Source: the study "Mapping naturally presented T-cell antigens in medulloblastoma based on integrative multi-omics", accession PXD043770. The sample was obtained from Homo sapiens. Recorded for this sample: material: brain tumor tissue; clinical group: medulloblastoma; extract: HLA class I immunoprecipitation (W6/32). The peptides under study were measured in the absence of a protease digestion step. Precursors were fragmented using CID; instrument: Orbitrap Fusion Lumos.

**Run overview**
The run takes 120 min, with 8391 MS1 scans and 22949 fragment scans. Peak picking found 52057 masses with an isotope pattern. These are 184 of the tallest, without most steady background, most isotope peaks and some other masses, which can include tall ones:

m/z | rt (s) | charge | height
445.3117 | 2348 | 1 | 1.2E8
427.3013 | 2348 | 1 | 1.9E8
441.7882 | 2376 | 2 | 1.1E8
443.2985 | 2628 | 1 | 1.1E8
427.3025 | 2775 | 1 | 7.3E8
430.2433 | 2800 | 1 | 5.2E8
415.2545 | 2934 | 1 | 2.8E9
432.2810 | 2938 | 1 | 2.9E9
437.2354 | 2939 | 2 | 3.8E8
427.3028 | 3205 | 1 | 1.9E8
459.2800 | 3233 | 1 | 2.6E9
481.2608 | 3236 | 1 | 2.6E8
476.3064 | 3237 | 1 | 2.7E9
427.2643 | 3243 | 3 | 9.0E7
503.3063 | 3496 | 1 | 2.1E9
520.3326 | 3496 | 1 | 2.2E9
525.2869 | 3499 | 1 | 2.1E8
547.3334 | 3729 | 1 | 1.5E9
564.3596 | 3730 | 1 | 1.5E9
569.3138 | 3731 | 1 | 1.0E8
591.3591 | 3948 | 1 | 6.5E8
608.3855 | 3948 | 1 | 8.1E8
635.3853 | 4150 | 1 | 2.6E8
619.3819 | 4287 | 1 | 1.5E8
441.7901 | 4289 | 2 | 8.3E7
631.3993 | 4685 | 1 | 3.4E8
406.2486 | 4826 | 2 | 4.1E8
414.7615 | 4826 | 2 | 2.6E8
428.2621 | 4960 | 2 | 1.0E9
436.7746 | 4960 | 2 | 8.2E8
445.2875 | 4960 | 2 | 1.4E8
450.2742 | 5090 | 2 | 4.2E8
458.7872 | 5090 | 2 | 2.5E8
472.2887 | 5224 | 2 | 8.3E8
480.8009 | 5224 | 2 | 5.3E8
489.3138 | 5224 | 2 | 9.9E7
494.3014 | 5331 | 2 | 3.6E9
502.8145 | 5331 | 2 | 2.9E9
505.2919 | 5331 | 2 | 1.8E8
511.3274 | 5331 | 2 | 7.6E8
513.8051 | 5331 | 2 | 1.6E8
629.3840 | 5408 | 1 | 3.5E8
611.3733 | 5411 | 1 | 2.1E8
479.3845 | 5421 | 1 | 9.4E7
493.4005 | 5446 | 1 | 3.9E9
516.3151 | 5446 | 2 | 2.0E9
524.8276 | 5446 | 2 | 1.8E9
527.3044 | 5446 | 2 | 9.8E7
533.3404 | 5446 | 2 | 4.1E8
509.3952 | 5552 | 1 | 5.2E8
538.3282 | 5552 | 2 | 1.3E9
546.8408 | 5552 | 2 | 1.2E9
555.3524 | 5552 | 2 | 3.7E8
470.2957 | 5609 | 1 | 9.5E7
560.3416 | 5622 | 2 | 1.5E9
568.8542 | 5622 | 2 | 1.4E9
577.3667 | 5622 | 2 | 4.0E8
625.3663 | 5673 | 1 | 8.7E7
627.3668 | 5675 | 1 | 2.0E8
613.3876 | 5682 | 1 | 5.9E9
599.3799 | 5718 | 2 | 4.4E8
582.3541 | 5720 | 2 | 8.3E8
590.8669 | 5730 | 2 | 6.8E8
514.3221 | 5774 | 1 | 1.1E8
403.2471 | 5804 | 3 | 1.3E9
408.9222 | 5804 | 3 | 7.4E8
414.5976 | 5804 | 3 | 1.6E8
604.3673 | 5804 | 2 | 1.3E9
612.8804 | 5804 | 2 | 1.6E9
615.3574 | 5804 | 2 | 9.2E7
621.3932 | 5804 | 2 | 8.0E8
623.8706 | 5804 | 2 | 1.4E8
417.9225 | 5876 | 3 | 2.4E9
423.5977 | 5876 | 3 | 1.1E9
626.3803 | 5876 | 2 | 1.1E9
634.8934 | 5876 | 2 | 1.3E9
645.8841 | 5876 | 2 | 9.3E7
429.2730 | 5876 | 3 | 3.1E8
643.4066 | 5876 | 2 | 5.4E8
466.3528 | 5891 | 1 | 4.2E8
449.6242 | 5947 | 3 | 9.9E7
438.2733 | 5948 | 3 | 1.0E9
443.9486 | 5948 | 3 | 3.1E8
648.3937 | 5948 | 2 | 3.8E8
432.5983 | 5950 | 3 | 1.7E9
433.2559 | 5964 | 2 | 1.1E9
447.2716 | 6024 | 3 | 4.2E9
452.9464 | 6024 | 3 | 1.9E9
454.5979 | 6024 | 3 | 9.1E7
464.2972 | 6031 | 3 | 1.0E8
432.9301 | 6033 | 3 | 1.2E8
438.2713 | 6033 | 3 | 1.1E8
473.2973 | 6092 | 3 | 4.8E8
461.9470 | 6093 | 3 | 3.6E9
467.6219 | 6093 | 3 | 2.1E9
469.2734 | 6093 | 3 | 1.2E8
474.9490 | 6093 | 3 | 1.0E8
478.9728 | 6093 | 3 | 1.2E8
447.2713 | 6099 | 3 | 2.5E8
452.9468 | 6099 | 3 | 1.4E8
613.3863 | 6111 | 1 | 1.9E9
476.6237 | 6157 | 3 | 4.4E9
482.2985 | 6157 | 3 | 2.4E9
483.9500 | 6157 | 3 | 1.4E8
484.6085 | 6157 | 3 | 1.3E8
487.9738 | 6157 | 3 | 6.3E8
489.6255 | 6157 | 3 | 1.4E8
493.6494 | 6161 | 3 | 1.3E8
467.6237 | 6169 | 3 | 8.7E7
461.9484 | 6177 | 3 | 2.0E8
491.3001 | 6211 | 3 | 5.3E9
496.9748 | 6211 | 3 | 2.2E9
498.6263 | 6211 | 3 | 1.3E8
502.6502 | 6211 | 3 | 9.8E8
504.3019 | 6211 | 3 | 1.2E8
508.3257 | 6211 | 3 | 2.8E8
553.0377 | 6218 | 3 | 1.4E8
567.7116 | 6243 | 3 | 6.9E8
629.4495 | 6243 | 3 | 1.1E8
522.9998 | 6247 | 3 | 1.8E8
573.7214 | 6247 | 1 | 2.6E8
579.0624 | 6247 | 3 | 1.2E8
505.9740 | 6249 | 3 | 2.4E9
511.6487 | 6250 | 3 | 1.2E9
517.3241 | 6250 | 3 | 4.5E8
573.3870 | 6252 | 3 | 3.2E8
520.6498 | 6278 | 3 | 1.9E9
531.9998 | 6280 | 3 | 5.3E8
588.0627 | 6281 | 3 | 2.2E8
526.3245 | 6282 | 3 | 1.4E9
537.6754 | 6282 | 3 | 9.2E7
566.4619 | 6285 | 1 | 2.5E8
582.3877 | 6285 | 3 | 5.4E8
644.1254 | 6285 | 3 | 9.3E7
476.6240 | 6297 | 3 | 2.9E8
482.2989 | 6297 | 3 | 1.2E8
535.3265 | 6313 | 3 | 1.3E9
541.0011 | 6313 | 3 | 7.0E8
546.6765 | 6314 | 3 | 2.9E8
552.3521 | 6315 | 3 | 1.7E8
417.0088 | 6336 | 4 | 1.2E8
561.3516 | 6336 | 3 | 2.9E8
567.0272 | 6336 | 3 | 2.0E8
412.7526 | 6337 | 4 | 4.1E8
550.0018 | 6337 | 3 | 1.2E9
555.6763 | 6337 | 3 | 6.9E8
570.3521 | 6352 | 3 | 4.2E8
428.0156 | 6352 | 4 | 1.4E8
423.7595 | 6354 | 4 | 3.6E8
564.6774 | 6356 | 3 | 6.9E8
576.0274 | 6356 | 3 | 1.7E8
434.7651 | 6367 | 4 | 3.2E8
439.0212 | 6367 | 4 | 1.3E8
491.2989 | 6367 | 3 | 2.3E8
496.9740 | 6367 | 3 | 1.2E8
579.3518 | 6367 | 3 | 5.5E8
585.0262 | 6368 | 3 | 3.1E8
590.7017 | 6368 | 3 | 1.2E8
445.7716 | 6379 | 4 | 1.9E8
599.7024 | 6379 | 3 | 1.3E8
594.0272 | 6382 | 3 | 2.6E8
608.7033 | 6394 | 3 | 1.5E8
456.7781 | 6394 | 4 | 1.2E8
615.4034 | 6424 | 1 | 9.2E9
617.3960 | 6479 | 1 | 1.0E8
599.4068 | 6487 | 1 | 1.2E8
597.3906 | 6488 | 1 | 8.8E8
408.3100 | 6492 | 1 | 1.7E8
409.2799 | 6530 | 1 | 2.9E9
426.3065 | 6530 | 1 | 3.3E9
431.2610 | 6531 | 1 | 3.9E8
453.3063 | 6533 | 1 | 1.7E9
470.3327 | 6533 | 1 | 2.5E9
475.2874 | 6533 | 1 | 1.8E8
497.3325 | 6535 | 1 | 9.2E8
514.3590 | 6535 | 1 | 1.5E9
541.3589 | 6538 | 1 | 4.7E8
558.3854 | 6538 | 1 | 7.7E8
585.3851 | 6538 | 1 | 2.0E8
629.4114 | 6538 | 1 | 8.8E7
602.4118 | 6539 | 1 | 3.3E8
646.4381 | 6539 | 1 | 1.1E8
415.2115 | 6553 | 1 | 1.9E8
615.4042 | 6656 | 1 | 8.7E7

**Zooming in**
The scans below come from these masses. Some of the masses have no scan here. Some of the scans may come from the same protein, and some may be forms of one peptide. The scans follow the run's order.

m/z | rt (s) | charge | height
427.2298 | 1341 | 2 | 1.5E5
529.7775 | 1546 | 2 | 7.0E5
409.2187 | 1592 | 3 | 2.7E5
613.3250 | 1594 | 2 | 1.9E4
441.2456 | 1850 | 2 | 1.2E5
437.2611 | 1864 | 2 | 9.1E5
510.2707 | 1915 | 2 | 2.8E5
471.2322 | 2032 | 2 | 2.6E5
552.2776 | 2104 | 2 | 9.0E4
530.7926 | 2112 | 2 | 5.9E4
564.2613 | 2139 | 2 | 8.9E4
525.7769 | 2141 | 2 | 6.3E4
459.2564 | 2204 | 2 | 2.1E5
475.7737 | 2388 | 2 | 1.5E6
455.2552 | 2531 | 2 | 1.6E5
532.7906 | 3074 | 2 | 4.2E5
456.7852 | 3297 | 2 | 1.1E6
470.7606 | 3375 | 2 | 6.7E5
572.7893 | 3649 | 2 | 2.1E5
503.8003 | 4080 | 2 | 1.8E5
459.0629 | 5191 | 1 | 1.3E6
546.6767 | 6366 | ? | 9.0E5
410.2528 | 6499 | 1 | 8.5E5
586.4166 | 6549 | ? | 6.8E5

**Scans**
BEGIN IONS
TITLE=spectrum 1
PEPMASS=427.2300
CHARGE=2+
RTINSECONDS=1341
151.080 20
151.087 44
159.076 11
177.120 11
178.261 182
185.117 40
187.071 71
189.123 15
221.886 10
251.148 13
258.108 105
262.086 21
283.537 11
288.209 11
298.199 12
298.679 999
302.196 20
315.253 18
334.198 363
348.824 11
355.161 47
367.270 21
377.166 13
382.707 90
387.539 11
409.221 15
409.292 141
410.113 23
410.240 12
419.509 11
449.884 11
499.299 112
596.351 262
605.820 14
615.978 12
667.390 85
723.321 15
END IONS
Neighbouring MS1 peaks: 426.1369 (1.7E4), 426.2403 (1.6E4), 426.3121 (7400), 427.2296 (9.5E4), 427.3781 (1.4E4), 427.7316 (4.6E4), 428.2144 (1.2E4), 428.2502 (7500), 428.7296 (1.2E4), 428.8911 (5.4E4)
Call: GEAPPGRVA (99%)
From: Cerebellin-3 (CBLN3, Q6UW01)
Annotation: 298.679 -> y(6)^2 | 334.198 -> y(7)^2 | 596.351 -> y(6) | 499.299 -> y(5) | 258.108 -> b(3) | 382.707 -> b(8)^2 | 667.390 -> y(7) | 187.071 -> b(2) | 355.161 -> b(4) | 189.123 -> y(2) | 159.076 -> a(2)

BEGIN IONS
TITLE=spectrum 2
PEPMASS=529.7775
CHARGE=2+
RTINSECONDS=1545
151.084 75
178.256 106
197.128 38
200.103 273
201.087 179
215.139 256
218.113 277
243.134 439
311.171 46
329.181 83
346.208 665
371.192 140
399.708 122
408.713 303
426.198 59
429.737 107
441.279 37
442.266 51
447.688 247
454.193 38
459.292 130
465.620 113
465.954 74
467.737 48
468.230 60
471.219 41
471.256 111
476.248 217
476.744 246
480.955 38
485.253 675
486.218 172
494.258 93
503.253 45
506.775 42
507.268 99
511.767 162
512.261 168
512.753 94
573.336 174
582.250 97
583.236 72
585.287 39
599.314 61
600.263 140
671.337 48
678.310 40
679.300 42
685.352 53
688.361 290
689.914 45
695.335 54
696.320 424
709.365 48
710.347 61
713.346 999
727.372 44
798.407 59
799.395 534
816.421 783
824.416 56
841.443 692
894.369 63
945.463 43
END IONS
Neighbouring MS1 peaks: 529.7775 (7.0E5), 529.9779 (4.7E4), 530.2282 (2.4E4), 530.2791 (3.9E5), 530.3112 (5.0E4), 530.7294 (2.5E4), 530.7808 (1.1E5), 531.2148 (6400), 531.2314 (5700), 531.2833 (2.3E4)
Call: LEQDNIKQA (99%)
From: General transcription factor 3C polypeptide 3 (GTF3C3, Q9Y5Q9)
Annotation: 713.346 -> b(6) | 816.421 -> y(7) | 841.443 -> b(7) | 485.253 -> b(8)^2 | 346.208 -> y(3) | 799.395 -> y(7)-NH3 | 243.134 -> b(2) | 696.320 -> b(6)-NH3 | 408.713 -> y(7)^2 | 688.361 -> y(6) | 218.113 -> y(2) | 200.103 -> y(2)-H2O | 215.139 -> a(2) | 476.744 -> b(8)-NH3^2 | 476.248 -> b(8)-H2O^2 | 201.087 -> y(2)-NH3 | 573.336 -> y(5) | 486.218 -> b(4) | 371.192 -> b(3) | 600.263 -> b(5) | 459.292 -> y(4) | 399.708 -> y(7)-H2O^2 | 471.256 -> int. DNIK | 582.250 -> b(5)-H2O | 329.181 -> y(3)-NH3 | 583.236 -> b(5)-NH3 | 798.407 -> y(7)-H2O | 824.416 -> b(7)-NH3 | 695.335 -> b(6)-H2O | 685.352 -> a(6) | 442.266 -> y(4)-NH3 | 671.337 -> y(6)-NH3 | 945.463 -> y(8) | 471.219 -> int. QDNI | 441.279 -> y(4)-H2O

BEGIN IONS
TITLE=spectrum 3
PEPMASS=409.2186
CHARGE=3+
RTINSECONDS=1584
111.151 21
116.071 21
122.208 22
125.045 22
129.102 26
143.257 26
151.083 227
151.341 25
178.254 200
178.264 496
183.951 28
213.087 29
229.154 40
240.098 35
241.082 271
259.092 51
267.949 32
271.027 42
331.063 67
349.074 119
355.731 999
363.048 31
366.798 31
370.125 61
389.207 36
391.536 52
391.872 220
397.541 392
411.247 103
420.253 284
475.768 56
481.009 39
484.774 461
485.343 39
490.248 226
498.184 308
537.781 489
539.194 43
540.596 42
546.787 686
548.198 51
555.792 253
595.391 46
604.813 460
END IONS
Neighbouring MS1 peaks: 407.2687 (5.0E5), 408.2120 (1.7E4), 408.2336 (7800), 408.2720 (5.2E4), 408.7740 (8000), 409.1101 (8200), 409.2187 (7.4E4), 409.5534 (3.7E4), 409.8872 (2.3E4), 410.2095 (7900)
Call: QEEEPQKKLP (99%)
From: Intersectin-2 (ITSN2, Q9NZM3)
Annotation: 355.731 -> y(6)^2 | 546.787 -> b(9)-H2O^2 | 484.774 -> y(8)^2 | 498.184 -> b(4)-H2O | 420.253 -> y(7)^2 | 241.082 -> b(2)-NH3 | 555.792 -> b(9)^2 | 490.248 -> b(8)-H2O^2 | 411.247 -> y(7)-H2O^2 | 370.125 -> b(3)-NH3 | 475.768 -> y(8)-H2O^2 | 259.092 -> int. EE | 595.391 -> int. PQKKL | 229.154 -> y(2) | 485.343 -> y(4) | 240.098 -> b(2)-H2O | 116.071 -> y(1)

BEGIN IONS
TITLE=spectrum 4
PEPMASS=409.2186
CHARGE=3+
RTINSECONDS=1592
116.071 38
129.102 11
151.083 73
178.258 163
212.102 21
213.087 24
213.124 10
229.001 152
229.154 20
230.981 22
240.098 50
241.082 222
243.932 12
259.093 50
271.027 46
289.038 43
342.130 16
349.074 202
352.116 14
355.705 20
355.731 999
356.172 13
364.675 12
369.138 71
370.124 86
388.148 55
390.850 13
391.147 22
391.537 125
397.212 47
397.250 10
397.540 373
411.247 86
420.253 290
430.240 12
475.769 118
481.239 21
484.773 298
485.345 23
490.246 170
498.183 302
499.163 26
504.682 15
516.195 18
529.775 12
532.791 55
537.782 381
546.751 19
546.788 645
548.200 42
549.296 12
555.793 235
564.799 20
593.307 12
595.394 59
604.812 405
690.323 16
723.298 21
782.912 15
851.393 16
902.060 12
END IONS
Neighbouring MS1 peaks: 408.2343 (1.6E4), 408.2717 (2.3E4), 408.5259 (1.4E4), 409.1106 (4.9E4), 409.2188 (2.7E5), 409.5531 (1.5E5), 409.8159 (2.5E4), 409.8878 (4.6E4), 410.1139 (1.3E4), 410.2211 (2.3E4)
Same precursor as scan 3 and at about the same time. Recurring here: that scan's b(9)^2, y(1), y(2), y(4), y(6)^2, y(7)^2 and y(8)^2.
Call: QEEEPQKKLP (99%)
From: Intersectin-2 (ITSN2, Q9NZM3)
Annotation: 355.731 -> y(6)^2 | 546.788 -> b(9)-H2O^2 | 498.183 -> b(4)-H2O | 484.773 -> y(8)^2 | 420.253 -> y(7)^2 | 555.793 -> b(9)^2 | 241.082 -> b(2)-NH3 | 490.246 -> b(8)-H2O^2 | 475.769 -> y(8)-H2O^2 | 370.124 -> b(3)-NH3 | 411.247 -> y(7)-H2O^2 | 369.138 -> b(3)-H2O | 595.394 -> int. PQKKL | 240.098 -> b(2)-H2O | 259.093 -> int. EE | 116.071 -> y(1) | 499.163 -> b(4)-NH3 | 485.345 -> y(4) | 723.298 -> b(6)-H2O | 229.154 -> y(2) | 516.195 -> b(4) | 851.393 -> b(7)-H2O | 549.296 -> y(9)^2

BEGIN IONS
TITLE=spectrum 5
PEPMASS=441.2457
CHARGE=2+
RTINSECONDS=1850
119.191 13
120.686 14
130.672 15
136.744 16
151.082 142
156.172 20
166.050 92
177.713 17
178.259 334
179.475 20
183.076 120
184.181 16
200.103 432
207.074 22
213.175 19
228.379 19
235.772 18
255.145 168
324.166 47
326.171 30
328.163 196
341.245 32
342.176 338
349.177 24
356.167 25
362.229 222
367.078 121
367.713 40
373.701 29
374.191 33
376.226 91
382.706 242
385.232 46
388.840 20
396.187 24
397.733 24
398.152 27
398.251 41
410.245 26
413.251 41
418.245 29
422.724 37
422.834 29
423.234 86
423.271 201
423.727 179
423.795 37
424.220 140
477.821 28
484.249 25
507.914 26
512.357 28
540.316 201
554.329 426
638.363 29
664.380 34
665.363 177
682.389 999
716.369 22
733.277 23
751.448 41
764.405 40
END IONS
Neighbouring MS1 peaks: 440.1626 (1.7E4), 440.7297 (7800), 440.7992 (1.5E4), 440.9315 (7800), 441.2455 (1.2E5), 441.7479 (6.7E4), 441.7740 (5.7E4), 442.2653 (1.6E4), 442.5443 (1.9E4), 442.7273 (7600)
Call: AQQIVSHV (99%)
From: Constitutive coactivator of PPAR-gamma-like protein 1 (FAM120A, Q9NZB2)
Annotation: 682.389 -> y(6) | 200.103 -> b(2) | 554.329 -> y(5) | 342.176 -> y(3) | 382.706 -> b(7)^2 | 540.316 -> b(5) | 328.163 -> b(3) | 665.363 -> y(6)-NH3 | 255.145 -> y(2) | 424.220 -> b(4)-NH3 | 183.076 -> b(2)-NH3 | 423.234 -> b(4)-H2O | 324.166 -> y(3)-H2O | 764.405 -> b(7) | 664.380 -> y(6)-H2O | 374.191 -> b(7)-NH3^2 | 373.701 -> b(7)-H2O^2

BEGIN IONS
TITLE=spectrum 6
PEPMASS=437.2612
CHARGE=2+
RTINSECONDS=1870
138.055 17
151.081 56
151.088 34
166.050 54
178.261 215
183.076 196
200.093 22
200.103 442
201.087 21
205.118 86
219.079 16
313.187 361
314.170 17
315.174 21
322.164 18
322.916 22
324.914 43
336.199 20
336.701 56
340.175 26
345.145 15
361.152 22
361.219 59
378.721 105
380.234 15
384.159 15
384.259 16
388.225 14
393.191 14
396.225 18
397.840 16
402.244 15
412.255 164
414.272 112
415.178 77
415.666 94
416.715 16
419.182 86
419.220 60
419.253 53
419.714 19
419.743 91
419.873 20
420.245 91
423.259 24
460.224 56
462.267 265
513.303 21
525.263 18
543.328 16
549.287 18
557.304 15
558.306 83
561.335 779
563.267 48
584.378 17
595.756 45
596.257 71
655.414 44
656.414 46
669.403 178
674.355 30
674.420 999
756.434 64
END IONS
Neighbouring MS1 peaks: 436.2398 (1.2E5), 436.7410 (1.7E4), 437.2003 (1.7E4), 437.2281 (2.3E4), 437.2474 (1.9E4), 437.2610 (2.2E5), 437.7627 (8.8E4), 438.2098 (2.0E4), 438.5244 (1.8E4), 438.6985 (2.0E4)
Call: AQIVTRSV (99%)
From: TOX high mobility group box family member 4 (TOX4, O94842)
Annotation: 674.420 -> y(6) | 561.335 -> y(5) | 200.103 -> b(2) | 313.187 -> b(3) | 462.267 -> y(4) | 183.076 -> b(2)-NH3 | 669.403 -> b(6) | 412.255 -> b(4) | 378.721 -> b(7)^2 | 205.118 -> y(2) | 756.434 -> b(7) | 361.219 -> y(3) | 656.414 -> y(6)-H2O | 513.303 -> b(5) | 384.259 -> a(4) | 543.328 -> y(5)-H2O

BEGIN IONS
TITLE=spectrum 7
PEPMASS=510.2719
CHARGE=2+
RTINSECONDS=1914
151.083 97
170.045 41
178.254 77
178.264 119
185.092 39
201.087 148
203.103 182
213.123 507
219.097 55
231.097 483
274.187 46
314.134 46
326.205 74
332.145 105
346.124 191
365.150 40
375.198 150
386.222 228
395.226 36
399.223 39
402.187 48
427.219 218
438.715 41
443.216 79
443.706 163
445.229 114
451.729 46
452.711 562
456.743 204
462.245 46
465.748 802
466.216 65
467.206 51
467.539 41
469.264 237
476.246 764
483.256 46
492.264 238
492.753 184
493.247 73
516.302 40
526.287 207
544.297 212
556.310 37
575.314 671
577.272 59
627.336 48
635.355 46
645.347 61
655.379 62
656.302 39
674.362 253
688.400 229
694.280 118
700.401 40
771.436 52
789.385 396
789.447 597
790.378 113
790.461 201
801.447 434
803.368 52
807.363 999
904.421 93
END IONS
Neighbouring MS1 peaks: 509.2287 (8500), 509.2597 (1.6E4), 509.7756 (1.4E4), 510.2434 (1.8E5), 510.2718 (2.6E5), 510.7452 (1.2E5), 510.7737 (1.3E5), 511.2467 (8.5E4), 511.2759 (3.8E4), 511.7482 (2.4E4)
Call: TETLVTREA (99%)
From: Translin (TSN, Q15631)
Annotation: 465.748 -> b(8)^2 | 476.246 -> y(4) | 575.314 -> y(5) | 789.447 -> y(7) | 231.097 -> b(2) | 801.447 -> b(7) | 688.400 -> y(6) | 386.222 -> y(7)-H2O^2 | 427.219 -> b(4)-H2O | 544.297 -> b(5) | 526.287 -> b(5)-H2O | 456.743 -> b(8)-H2O^2 | 203.103 -> a(2) | 375.198 -> y(3) | 201.087 -> y(2)-H2O | 445.229 -> b(4) | 332.145 -> b(3) | 645.347 -> b(6) | 219.097 -> y(2) | 771.436 -> y(7)-H2O | 627.336 -> b(6)-H2O | 314.134 -> b(3)-H2O | 516.302 -> a(5) | 395.226 -> y(7)^2
Further peaks fit a co-eluting peptide: TEDPNHLPP (2+, m/z 510.24): 213.123 -> y(2) | 326.205 -> y(3) | 346.124 -> b(3) | 674.362 -> y(6) | 694.280 -> b(6) | 789.385 -> y(7) | 807.363 -> b(7) | 904.421 -> b(8)

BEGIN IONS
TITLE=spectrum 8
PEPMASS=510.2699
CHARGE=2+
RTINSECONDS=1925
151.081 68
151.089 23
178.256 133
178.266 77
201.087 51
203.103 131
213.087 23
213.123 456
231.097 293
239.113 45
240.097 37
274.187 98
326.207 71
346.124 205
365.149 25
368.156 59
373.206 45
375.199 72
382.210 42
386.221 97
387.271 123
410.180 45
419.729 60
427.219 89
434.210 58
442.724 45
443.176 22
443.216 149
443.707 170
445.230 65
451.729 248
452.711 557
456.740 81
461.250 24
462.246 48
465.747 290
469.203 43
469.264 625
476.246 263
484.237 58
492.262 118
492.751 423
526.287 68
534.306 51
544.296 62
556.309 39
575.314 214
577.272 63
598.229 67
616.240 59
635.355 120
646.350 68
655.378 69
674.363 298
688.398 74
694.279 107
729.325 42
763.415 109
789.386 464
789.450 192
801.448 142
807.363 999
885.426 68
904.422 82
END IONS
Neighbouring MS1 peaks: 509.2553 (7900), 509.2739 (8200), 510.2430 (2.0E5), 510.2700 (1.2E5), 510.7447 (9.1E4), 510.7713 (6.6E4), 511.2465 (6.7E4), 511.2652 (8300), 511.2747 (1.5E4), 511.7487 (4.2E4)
The same precursor as scan 7 and at about the same time. The peaks in common include that scan's b(5), b(7), b(8)^2, y(3), y(4), y(5), y(6) and y(7).
Call: TETLVTREA (99%)
From: Translin (TSN, Q15631)
Annotation: 231.097 -> b(2) | 465.747 -> b(8)^2 | 476.246 -> y(4) | 575.314 -> y(5) | 789.450 -> y(7) | 801.448 -> b(7) | 203.103 -> a(2) | 386.221 -> y(7)-H2O^2 | 427.219 -> b(4)-H2O | 456.740 -> b(8)-H2O^2 | 688.398 -> y(6) | 375.199 -> y(3) | 526.287 -> b(5)-H2O | 445.230 -> b(4) | 544.296 -> b(5) | 201.087 -> y(2)-H2O | 213.087 -> b(2)-H2O
Further peaks fit a co-eluting peptide: TEDPNHLPP (2+, m/z 510.24): 213.123 -> y(2) | 326.207 -> y(3) | 346.124 -> b(3) | 443.176 -> b(4) | 674.363 -> y(6) | 694.279 -> b(6) | 789.386 -> y(7) | 807.363 -> b(7) | 904.422 -> b(8)

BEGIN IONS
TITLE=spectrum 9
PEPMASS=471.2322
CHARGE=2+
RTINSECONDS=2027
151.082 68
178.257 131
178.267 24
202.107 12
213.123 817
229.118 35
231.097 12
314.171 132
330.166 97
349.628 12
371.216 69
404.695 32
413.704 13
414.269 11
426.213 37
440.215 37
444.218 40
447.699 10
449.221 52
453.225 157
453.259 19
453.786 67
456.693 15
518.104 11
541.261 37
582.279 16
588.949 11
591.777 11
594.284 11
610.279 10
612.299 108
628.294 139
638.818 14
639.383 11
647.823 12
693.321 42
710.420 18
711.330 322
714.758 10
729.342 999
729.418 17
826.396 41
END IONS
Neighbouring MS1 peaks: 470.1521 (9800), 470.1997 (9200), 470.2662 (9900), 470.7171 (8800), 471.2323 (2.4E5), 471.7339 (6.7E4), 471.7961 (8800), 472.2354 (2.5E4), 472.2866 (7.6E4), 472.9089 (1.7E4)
Call: VETPNSTPP (99%)
From: Septin-9 (SEPTIN9, Q9UHD8)
Annotation: 729.342 -> b(7) | 213.123 -> y(2) | 711.330 -> b(7)-H2O | 628.294 -> b(6) | 314.171 -> y(3) | 612.299 -> y(6) | 330.166 -> b(3) | 826.396 -> b(8) | 541.261 -> b(5) | 229.118 -> b(2) | 231.097 -> int. ET | 594.284 -> y(6)-H2O | 610.279 -> b(6)-H2O

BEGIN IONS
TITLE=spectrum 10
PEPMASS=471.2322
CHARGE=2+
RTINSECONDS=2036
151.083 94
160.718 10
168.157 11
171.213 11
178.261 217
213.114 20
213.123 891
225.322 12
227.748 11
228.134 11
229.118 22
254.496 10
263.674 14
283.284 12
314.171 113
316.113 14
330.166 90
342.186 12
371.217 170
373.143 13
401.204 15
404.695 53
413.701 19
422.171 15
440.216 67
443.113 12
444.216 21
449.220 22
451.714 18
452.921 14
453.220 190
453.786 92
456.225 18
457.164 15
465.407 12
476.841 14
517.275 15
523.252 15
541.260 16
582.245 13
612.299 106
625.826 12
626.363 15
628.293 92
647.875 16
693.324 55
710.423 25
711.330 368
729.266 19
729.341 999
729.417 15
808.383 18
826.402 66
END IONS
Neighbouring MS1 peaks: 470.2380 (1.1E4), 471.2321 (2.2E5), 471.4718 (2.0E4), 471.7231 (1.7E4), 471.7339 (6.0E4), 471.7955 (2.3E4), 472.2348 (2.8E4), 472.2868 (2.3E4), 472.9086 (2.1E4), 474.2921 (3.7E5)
Same precursor as scan 9 and at about the same time. The peaks in common include that scan's b(2), b(3), b(5), b(6), b(7), y(2), y(3) and y(6).
Call: VETPNSTPP (98%)
From: Septin-9 (SEPTIN9, Q9UHD8)
Annotation: 729.341 -> b(7) | 213.123 -> y(2) | 711.330 -> b(7)-H2O | 314.171 -> y(3) | 612.299 -> y(6) | 628.293 -> b(6) | 330.166 -> b(3) | 229.118 -> b(2) | 808.383 -> b(8)-H2O | 541.260 -> b(5) | 523.252 -> b(5)-H2O | 401.204 -> y(4)

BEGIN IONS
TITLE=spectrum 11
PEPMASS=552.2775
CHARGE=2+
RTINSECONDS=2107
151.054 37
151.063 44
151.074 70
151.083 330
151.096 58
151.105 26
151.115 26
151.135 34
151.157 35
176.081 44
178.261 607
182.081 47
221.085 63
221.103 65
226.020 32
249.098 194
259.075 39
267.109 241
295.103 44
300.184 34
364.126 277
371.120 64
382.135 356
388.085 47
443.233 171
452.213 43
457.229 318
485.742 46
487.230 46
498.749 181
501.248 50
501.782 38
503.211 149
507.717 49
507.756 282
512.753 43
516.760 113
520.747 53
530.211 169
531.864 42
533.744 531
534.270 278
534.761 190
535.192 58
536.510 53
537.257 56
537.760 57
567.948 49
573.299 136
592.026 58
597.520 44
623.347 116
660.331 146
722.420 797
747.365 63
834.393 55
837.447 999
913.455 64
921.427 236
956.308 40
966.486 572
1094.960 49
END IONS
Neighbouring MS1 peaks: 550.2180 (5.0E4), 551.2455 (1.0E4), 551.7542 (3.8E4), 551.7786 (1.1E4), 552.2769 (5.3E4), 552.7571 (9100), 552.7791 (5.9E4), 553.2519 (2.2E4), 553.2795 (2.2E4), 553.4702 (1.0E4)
Call: HEDVRLYTA (99%)
From: Thimet oligopeptidase (THOP1, P52888)
Annotation: 837.447 -> y(7) | 722.420 -> y(6) | 966.486 -> y(8) | 382.135 -> b(3) | 457.229 -> b(7)^2 | 507.756 -> b(8)^2 | 364.126 -> b(3)-H2O | 267.109 -> b(2) | 249.098 -> b(2)-H2O | 498.749 -> b(8)-H2O^2 | 623.347 -> y(5) | 913.455 -> b(7)

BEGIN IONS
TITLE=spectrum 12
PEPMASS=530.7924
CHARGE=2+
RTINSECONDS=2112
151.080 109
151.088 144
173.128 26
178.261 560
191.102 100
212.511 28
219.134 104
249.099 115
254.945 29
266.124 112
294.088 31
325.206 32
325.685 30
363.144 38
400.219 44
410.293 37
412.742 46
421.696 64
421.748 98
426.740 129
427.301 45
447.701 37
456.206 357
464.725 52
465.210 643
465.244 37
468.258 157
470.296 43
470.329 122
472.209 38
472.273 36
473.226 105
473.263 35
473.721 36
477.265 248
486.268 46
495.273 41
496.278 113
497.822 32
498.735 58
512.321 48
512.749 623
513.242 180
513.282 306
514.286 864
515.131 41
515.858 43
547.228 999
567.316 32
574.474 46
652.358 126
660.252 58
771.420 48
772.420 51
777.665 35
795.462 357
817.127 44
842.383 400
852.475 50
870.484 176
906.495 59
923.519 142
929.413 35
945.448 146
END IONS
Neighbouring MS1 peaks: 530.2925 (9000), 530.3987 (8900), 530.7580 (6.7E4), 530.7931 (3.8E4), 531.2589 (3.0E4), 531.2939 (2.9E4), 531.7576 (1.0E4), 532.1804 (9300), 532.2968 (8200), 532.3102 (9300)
Call: HQYKLTVTA (99%)
From: Calsyntenin-1 (CLSTN1, O94985)
Annotation: 795.462 -> y(7) | 477.265 -> b(8)-H2O^2 | 870.484 -> b(7) | 923.519 -> y(8) | 426.740 -> b(7)-H2O^2 | 652.358 -> b(5)-H2O | 249.099 -> b(2)-NH3 | 266.124 -> b(2) | 191.102 -> y(2) | 906.495 -> y(8)-NH3 | 852.475 -> b(7)-H2O | 771.420 -> b(6) | 486.268 -> b(8)^2

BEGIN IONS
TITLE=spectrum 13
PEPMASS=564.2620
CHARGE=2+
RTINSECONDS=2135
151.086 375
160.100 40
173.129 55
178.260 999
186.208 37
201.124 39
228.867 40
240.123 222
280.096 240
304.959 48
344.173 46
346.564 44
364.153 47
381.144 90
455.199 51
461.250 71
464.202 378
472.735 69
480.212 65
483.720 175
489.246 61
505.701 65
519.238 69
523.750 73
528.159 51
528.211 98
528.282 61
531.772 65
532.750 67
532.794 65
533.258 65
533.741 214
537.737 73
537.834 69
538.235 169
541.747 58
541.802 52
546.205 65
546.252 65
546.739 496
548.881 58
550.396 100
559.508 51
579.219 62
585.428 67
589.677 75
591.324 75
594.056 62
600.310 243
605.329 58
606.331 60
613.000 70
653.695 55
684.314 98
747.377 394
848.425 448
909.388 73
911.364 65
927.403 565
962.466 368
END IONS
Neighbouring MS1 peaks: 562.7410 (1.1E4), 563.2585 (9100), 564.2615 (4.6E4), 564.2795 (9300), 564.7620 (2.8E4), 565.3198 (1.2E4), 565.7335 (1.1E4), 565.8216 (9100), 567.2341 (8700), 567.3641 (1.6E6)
Call: SLNERFTNM(+15.99) (99%)
From: Chromatin target of PRMT1 protein (CHTOP, Q9Y3Y2)
Annotation: 927.403 -> y(7) | 848.425 -> b(7) | 747.377 -> b(6) | 464.202 -> y(7)^2 | 962.466 -> b(8) | 600.310 -> b(5) | 280.096 -> y(2) | 684.314 -> y(5) | 528.211 -> y(4) | 381.144 -> y(3) | 909.388 -> y(7)-H2O | 472.735 -> b(8)-H2O^2 | 173.129 -> a(2) | 455.199 -> y(7)-H2O^2 | 201.124 -> b(2)

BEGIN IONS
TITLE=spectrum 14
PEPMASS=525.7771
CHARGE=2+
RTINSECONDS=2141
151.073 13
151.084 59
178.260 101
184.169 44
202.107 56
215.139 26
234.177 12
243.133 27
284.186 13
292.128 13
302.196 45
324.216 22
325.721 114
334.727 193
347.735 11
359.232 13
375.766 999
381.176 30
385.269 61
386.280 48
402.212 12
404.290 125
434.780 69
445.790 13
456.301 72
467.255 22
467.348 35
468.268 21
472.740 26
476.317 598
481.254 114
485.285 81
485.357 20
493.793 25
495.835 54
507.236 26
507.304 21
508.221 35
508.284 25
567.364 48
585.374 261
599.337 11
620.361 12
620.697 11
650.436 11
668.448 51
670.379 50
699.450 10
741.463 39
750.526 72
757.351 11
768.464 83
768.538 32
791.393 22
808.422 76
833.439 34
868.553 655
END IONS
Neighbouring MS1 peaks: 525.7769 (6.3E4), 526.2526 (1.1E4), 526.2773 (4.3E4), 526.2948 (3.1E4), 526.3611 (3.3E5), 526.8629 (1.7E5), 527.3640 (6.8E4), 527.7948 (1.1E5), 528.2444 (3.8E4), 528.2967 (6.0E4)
Call: IEEKVAYQA (90%)
From: Transmembrane and coiled-coil domain protein 3 (TMCC3, Q9ULS5)
Annotation: 481.254 -> b(8)^2 | 808.422 -> y(7) | 670.379 -> b(6) | 833.439 -> b(7) | 381.176 -> y(3) | 243.133 -> b(2) | 215.139 -> a(2) | 472.740 -> b(8)-NH3^2 | 791.393 -> y(7)-NH3 | 599.337 -> b(5)

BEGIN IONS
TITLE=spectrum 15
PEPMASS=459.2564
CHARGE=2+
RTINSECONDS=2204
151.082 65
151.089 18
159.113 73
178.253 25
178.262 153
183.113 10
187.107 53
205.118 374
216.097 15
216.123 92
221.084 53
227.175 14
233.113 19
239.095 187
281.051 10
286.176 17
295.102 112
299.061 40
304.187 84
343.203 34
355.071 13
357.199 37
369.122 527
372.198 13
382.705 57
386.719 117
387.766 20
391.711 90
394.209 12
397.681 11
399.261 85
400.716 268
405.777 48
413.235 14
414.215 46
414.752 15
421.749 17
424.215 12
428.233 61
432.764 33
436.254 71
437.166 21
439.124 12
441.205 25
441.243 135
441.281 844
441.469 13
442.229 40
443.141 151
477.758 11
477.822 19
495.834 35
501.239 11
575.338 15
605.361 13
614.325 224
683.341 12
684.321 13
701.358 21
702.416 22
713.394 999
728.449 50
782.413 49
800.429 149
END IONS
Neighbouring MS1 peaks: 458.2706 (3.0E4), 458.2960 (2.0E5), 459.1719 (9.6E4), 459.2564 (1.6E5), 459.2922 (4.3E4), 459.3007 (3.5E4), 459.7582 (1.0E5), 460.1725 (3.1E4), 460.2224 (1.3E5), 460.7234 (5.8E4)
Call: SQREIVSV (99%)
From: Golgin subfamily A member 1 (GOLGA1, Q92805)
Annotation: 713.394 -> b(6) | 205.118 -> y(2) | 400.716 -> b(7)^2 | 614.325 -> b(5) | 800.429 -> b(7) | 391.711 -> b(7)-H2O^2 | 399.261 -> y(4)-H2O | 304.187 -> y(3) | 187.107 -> y(2)-H2O | 782.413 -> b(7)-H2O | 357.199 -> b(6)^2 | 702.416 -> y(6) | 286.176 -> y(3)-H2O | 216.097 -> b(2) | 372.198 -> b(3) | 501.239 -> b(4)

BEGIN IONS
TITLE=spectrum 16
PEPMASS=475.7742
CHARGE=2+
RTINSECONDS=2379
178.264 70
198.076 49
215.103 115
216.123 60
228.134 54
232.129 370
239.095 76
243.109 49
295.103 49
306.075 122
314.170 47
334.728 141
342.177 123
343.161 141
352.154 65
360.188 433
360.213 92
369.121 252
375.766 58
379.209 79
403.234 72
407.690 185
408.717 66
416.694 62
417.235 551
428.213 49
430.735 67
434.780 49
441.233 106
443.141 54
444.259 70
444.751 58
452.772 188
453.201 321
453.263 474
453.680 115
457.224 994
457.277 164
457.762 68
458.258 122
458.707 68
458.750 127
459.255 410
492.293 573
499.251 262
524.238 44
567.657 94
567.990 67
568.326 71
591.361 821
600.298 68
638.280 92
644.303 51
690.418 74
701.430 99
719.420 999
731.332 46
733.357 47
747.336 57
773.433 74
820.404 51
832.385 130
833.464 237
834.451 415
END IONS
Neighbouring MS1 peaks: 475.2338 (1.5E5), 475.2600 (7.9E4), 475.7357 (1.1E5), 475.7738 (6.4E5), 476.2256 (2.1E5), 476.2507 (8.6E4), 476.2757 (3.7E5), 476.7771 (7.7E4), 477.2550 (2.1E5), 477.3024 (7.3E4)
Call: HQIIVQNV (99%)
From: Transcription factor E4F1 (E4F1, Q66K89)
Annotation: 719.420 -> b(6) | 591.361 -> b(5) | 492.293 -> b(4) | 417.235 -> b(7)^2 | 360.188 -> y(3) | 459.255 -> y(4) | 232.129 -> y(2) | 833.464 -> b(7) | 343.161 -> y(3)-NH3 | 342.177 -> y(3)-H2O | 215.103 -> y(2)-NH3 | 360.213 -> b(6)^2 | 379.209 -> b(3) | 408.717 -> b(7)-NH3^2 | 228.134 -> int. VQ | 243.109 -> int. QN
Further peaks fit a co-eluting peptide: AEINATM(+15.99)SV (2+, m/z 476.22): 314.170 -> b(3) | 352.154 -> y(3) | 428.213 -> b(4) | 453.201 -> y(4) | 499.251 -> b(5) | 524.238 -> y(5) | 600.298 -> b(6) | 638.280 -> y(6) | 747.336 -> b(7)

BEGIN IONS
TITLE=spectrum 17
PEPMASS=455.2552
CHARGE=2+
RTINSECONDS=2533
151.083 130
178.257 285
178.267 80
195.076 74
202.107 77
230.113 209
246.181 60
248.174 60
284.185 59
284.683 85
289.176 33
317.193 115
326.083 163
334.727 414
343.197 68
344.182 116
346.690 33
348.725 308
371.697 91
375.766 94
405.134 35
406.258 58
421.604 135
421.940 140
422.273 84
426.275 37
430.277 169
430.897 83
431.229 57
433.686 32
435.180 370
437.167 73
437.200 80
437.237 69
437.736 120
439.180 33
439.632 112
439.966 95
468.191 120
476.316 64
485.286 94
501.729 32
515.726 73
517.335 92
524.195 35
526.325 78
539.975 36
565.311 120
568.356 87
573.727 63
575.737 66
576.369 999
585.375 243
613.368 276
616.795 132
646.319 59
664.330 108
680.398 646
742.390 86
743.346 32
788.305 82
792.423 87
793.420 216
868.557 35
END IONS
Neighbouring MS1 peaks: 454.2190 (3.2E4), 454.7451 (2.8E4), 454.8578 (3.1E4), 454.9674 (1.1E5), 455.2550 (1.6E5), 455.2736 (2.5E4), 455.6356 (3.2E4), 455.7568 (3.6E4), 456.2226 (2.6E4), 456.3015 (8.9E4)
Call: TQYSALKV (95%)
From: Cerebellar degeneration-related protein 2 (CDR2, Q01850)
Annotation: 680.398 -> y(6) | 230.113 -> b(2) | 664.330 -> b(6) | 517.335 -> y(5) | 792.423 -> b(7) | 246.181 -> y(2) | 646.319 -> b(6)-H2O

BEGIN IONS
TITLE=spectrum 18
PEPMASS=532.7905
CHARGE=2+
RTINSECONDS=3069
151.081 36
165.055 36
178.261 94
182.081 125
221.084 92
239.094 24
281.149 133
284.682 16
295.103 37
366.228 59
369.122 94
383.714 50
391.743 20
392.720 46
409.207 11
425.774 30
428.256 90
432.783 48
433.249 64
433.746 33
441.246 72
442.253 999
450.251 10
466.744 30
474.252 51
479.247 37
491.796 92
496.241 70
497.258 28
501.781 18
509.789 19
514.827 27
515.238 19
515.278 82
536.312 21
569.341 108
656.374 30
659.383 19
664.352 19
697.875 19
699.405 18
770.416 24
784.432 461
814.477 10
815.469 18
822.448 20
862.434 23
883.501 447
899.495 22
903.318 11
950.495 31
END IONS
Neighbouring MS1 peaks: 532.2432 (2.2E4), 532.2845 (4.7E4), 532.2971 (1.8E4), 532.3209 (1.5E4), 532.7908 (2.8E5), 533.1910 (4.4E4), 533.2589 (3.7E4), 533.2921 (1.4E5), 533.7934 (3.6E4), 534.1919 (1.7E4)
Call: RIADISQVY (99%)
From: Proteasome subunit alpha type-6 (PSMA6, P60900)
Annotation: 442.253 -> b(8)^2 | 784.432 -> b(7) | 883.501 -> b(8) | 281.149 -> y(2) | 182.081 -> y(1) | 569.341 -> b(5) | 496.241 -> y(4) | 433.249 -> b(8)-H2O^2 | 383.714 -> b(7)-H2O^2 | 392.720 -> b(7)^2 | 656.374 -> b(6) | 409.207 -> y(3)

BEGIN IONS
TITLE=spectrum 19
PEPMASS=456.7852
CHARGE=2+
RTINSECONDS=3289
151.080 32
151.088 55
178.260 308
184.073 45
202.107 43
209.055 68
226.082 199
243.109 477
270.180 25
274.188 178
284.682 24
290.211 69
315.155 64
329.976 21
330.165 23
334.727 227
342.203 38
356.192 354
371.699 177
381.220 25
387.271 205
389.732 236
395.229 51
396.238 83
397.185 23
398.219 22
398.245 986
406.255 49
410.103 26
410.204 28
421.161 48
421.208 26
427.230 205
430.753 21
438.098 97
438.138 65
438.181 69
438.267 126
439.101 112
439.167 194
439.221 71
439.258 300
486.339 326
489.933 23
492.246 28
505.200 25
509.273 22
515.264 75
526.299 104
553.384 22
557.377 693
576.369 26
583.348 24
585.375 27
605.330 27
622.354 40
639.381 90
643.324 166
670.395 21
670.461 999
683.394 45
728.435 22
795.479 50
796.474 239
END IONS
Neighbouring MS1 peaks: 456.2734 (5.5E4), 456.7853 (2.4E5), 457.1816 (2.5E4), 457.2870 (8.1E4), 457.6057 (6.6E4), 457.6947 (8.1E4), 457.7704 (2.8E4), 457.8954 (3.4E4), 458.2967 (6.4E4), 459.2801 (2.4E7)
Call: NQLAVLRV (99%)
From: Charged multivesicular body protein 3 (CHMP3, Q9Y3E7)
Annotation: 670.461 -> y(6) | 398.245 -> b(7)^2 | 557.377 -> y(5) | 243.109 -> b(2) | 356.192 -> b(3) | 486.339 -> y(4) | 389.732 -> b(7)-NH3^2 | 387.271 -> y(3) | 427.230 -> b(4) | 226.082 -> b(2)-NH3 | 274.188 -> y(2) | 526.299 -> b(5) | 639.381 -> b(6) | 795.479 -> b(7) | 622.354 -> b(6)-NH3 | 410.204 -> b(4)-NH3 | 509.273 -> b(5)-NH3

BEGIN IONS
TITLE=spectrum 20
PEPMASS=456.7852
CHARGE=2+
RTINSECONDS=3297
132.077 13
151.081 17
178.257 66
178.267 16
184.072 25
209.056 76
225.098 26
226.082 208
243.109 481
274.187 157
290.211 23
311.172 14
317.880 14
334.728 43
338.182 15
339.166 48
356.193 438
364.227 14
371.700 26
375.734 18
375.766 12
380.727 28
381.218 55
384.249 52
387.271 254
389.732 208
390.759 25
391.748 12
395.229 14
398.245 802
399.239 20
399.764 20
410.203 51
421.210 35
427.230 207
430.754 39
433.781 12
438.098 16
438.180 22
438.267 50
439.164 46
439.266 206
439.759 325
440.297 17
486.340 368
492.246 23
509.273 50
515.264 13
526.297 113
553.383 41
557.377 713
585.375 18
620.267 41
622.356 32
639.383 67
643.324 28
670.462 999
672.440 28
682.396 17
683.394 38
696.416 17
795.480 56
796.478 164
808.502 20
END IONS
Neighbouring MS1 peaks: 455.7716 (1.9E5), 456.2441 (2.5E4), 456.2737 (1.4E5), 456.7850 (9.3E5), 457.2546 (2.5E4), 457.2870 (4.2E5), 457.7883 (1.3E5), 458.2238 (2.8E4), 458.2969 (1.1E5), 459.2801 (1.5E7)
The same precursor as scan 19 and at about the same time. Shared peaks include scan 19's b(6), b(7), b(7)^2, y(2), y(3), y(4), y(5) and y(6).
Call: NQLAVLRV (99%)
From: Charged multivesicular body protein 3 (CHMP3, Q9Y3E7)
Annotation: 670.462 -> y(6) | 398.245 -> b(7)^2 | 557.377 -> y(5) | 243.109 -> b(2) | 356.193 -> b(3) | 486.340 -> y(4) | 387.271 -> y(3) | 226.082 -> b(2)-NH3 | 389.732 -> b(7)-NH3^2 | 427.230 -> b(4) | 274.187 -> y(2) | 526.297 -> b(5) | 639.383 -> b(6) | 795.480 -> b(7) | 410.203 -> b(4)-NH3 | 509.273 -> b(5)-NH3 | 339.166 -> b(3)-NH3 | 622.356 -> b(6)-NH3 | 225.098 -> b(2)-H2O | 399.764 -> y(7)^2 | 440.297 -> int. AVLR | 338.182 -> b(3)-H2O

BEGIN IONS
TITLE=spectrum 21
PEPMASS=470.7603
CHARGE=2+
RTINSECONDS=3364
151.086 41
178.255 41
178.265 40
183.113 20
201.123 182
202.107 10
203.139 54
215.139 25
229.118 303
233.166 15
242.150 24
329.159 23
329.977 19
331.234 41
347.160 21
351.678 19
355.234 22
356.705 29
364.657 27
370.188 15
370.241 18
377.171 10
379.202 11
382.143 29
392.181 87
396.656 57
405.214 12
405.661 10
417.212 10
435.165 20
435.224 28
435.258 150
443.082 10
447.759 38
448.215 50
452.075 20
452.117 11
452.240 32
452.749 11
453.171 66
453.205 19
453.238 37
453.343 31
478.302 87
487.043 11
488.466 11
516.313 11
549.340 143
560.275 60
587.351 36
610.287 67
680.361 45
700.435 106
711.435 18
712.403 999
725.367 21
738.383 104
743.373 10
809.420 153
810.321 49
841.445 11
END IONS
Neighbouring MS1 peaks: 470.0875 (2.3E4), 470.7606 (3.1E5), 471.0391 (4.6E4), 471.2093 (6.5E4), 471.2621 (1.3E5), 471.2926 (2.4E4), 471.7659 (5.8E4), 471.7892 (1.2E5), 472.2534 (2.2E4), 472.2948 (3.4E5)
Call: VEYAFKAI (99%)
From: Proteasome subunit alpha type-6 (PSMA6, P60900)
Annotation: 712.403 -> y(6) | 229.118 -> b(2) | 201.123 -> a(2) | 809.420 -> b(7) | 549.340 -> y(5) | 738.383 -> b(6) | 392.181 -> b(3) | 478.302 -> y(4) | 610.287 -> b(5) | 203.139 -> y(2) | 331.234 -> y(3) | 356.705 -> y(6)^2 | 405.214 -> b(7)^2 | 841.445 -> y(7)

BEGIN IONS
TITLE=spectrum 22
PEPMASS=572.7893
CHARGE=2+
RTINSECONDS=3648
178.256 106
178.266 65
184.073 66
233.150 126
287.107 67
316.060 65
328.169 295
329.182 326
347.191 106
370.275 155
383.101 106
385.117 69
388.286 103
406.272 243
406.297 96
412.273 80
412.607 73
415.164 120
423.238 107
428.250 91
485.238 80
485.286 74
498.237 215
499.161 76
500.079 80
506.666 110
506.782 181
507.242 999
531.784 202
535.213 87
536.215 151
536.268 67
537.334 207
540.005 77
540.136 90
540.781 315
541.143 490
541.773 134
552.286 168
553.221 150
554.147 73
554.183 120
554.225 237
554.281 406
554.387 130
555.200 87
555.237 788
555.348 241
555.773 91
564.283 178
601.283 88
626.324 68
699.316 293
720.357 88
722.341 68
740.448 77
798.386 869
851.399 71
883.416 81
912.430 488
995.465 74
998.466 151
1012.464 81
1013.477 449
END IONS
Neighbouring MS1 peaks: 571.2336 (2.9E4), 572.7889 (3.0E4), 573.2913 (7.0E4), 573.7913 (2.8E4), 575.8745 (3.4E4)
Call: KFFEM(+15.99)VNTI (99%)
From: Mitogen-activated protein kinase kinase kinase 5 (MAP3K5, Q99683)
Annotation: 507.242 -> b(8)^2 | 798.386 -> b(6) | 912.430 -> b(7) | 1013.477 -> b(8) | 329.182 -> y(3)-H2O | 699.316 -> b(5) | 498.237 -> b(8)-H2O^2 | 552.286 -> b(4) | 998.466 -> y(8)-H2O | 233.150 -> y(2) | 423.238 -> b(3) | 347.191 -> y(3) | 428.250 -> y(4)-H2O | 995.465 -> b(8)-H2O | 851.399 -> y(7)-H2O | 722.341 -> y(6)

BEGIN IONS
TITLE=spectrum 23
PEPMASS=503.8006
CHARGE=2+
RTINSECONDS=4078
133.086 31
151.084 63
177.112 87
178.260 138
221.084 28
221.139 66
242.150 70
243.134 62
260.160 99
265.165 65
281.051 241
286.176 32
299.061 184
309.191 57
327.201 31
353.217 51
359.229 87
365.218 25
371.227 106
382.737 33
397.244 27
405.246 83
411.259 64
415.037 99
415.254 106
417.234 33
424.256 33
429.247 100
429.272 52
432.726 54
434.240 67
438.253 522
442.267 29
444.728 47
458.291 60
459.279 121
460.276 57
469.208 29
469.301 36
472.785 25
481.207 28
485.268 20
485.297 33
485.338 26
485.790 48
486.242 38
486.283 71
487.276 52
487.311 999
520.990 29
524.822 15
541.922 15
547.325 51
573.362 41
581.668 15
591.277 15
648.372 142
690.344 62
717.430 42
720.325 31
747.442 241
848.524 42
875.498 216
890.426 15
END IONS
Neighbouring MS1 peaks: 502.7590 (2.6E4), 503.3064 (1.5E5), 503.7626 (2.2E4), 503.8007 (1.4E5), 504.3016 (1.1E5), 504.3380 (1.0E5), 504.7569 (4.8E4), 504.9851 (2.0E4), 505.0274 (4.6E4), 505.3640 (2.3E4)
Call: GTFKLTVQL (99%)
From: Protein mono-ADP-ribosyltransferase PARP14 (PARP14, Q460N5)
Annotation: 438.253 -> b(8)^2 | 747.442 -> b(7) | 875.498 -> b(8) | 648.372 -> b(6) | 429.247 -> b(8)-H2O^2 | 260.160 -> y(2) | 359.229 -> y(3) | 242.150 -> y(2)-H2O | 434.240 -> b(4) | 243.134 -> y(2)-NH3 | 460.276 -> y(4) | 547.325 -> b(5) | 848.524 -> y(7) | 573.362 -> y(5) | 442.267 -> y(4)-H2O | 365.218 -> b(7)-H2O^2

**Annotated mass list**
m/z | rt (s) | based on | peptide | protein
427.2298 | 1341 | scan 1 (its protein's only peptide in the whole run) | GEAPPGRVA | CBLN3 (rests on one peptide)
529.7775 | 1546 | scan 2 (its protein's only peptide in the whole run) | LEQDNIKQA | GTF3C3 (rests on one peptide)
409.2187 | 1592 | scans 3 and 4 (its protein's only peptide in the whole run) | QEEEPQKKLP | ITSN2 (rests on one peptide)
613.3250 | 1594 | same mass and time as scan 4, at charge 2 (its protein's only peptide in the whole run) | QEEEPQKKLP | ITSN2 (rests on one peptide)
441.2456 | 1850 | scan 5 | AQQIVSHV | FAM120A
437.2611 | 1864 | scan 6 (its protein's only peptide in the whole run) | AQIVTRSV | TOX4 (rests on one peptide)
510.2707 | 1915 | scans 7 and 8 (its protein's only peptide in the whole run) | TETLVTREA | TSN (rests on one peptide)
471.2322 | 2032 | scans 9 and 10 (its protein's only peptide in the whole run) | VETPNSTPP | SEPTIN9 (rests on one peptide)
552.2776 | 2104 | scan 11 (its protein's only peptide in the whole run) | HEDVRLYTA | THOP1 (rests on one peptide)
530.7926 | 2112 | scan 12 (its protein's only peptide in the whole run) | HQYKLTVTA | CLSTN1 (rests on one peptide)
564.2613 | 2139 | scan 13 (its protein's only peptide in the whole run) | SLNERFTNM(+15.99) | CHTOP (rests on one peptide)
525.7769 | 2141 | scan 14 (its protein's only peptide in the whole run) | IEEKVAYQA | TMCC3 (rests on one peptide)
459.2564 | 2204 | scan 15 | SQREIVSV | GOLGA1
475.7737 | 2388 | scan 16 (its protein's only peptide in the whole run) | HQIIVQNV | E4F1 (rests on one peptide)
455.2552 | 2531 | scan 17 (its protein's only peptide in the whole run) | TQYSALKV | CDR2 (rests on one peptide)
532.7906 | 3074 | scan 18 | RIADISQVY | PSMA6
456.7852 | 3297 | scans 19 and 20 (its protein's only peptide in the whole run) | NQLAVLRV | CHMP3 (rests on one peptide)
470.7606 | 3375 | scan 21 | VEYAFKAI | PSMA6
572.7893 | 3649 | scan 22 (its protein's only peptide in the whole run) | KFFEM(+15.99)VNTI | MAP3K5 (rests on one peptide)
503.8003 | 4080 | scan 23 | GTFKLTVQL | PARP14
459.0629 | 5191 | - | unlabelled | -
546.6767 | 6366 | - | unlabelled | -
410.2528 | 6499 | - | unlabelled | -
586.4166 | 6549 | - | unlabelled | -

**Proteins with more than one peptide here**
- Scans 18 and 21: 2 peptides of Proteasome subunit alpha type-6 (PSMA6, P60900). These scans cover residues 25-32 and 117-125 of its 246 residues.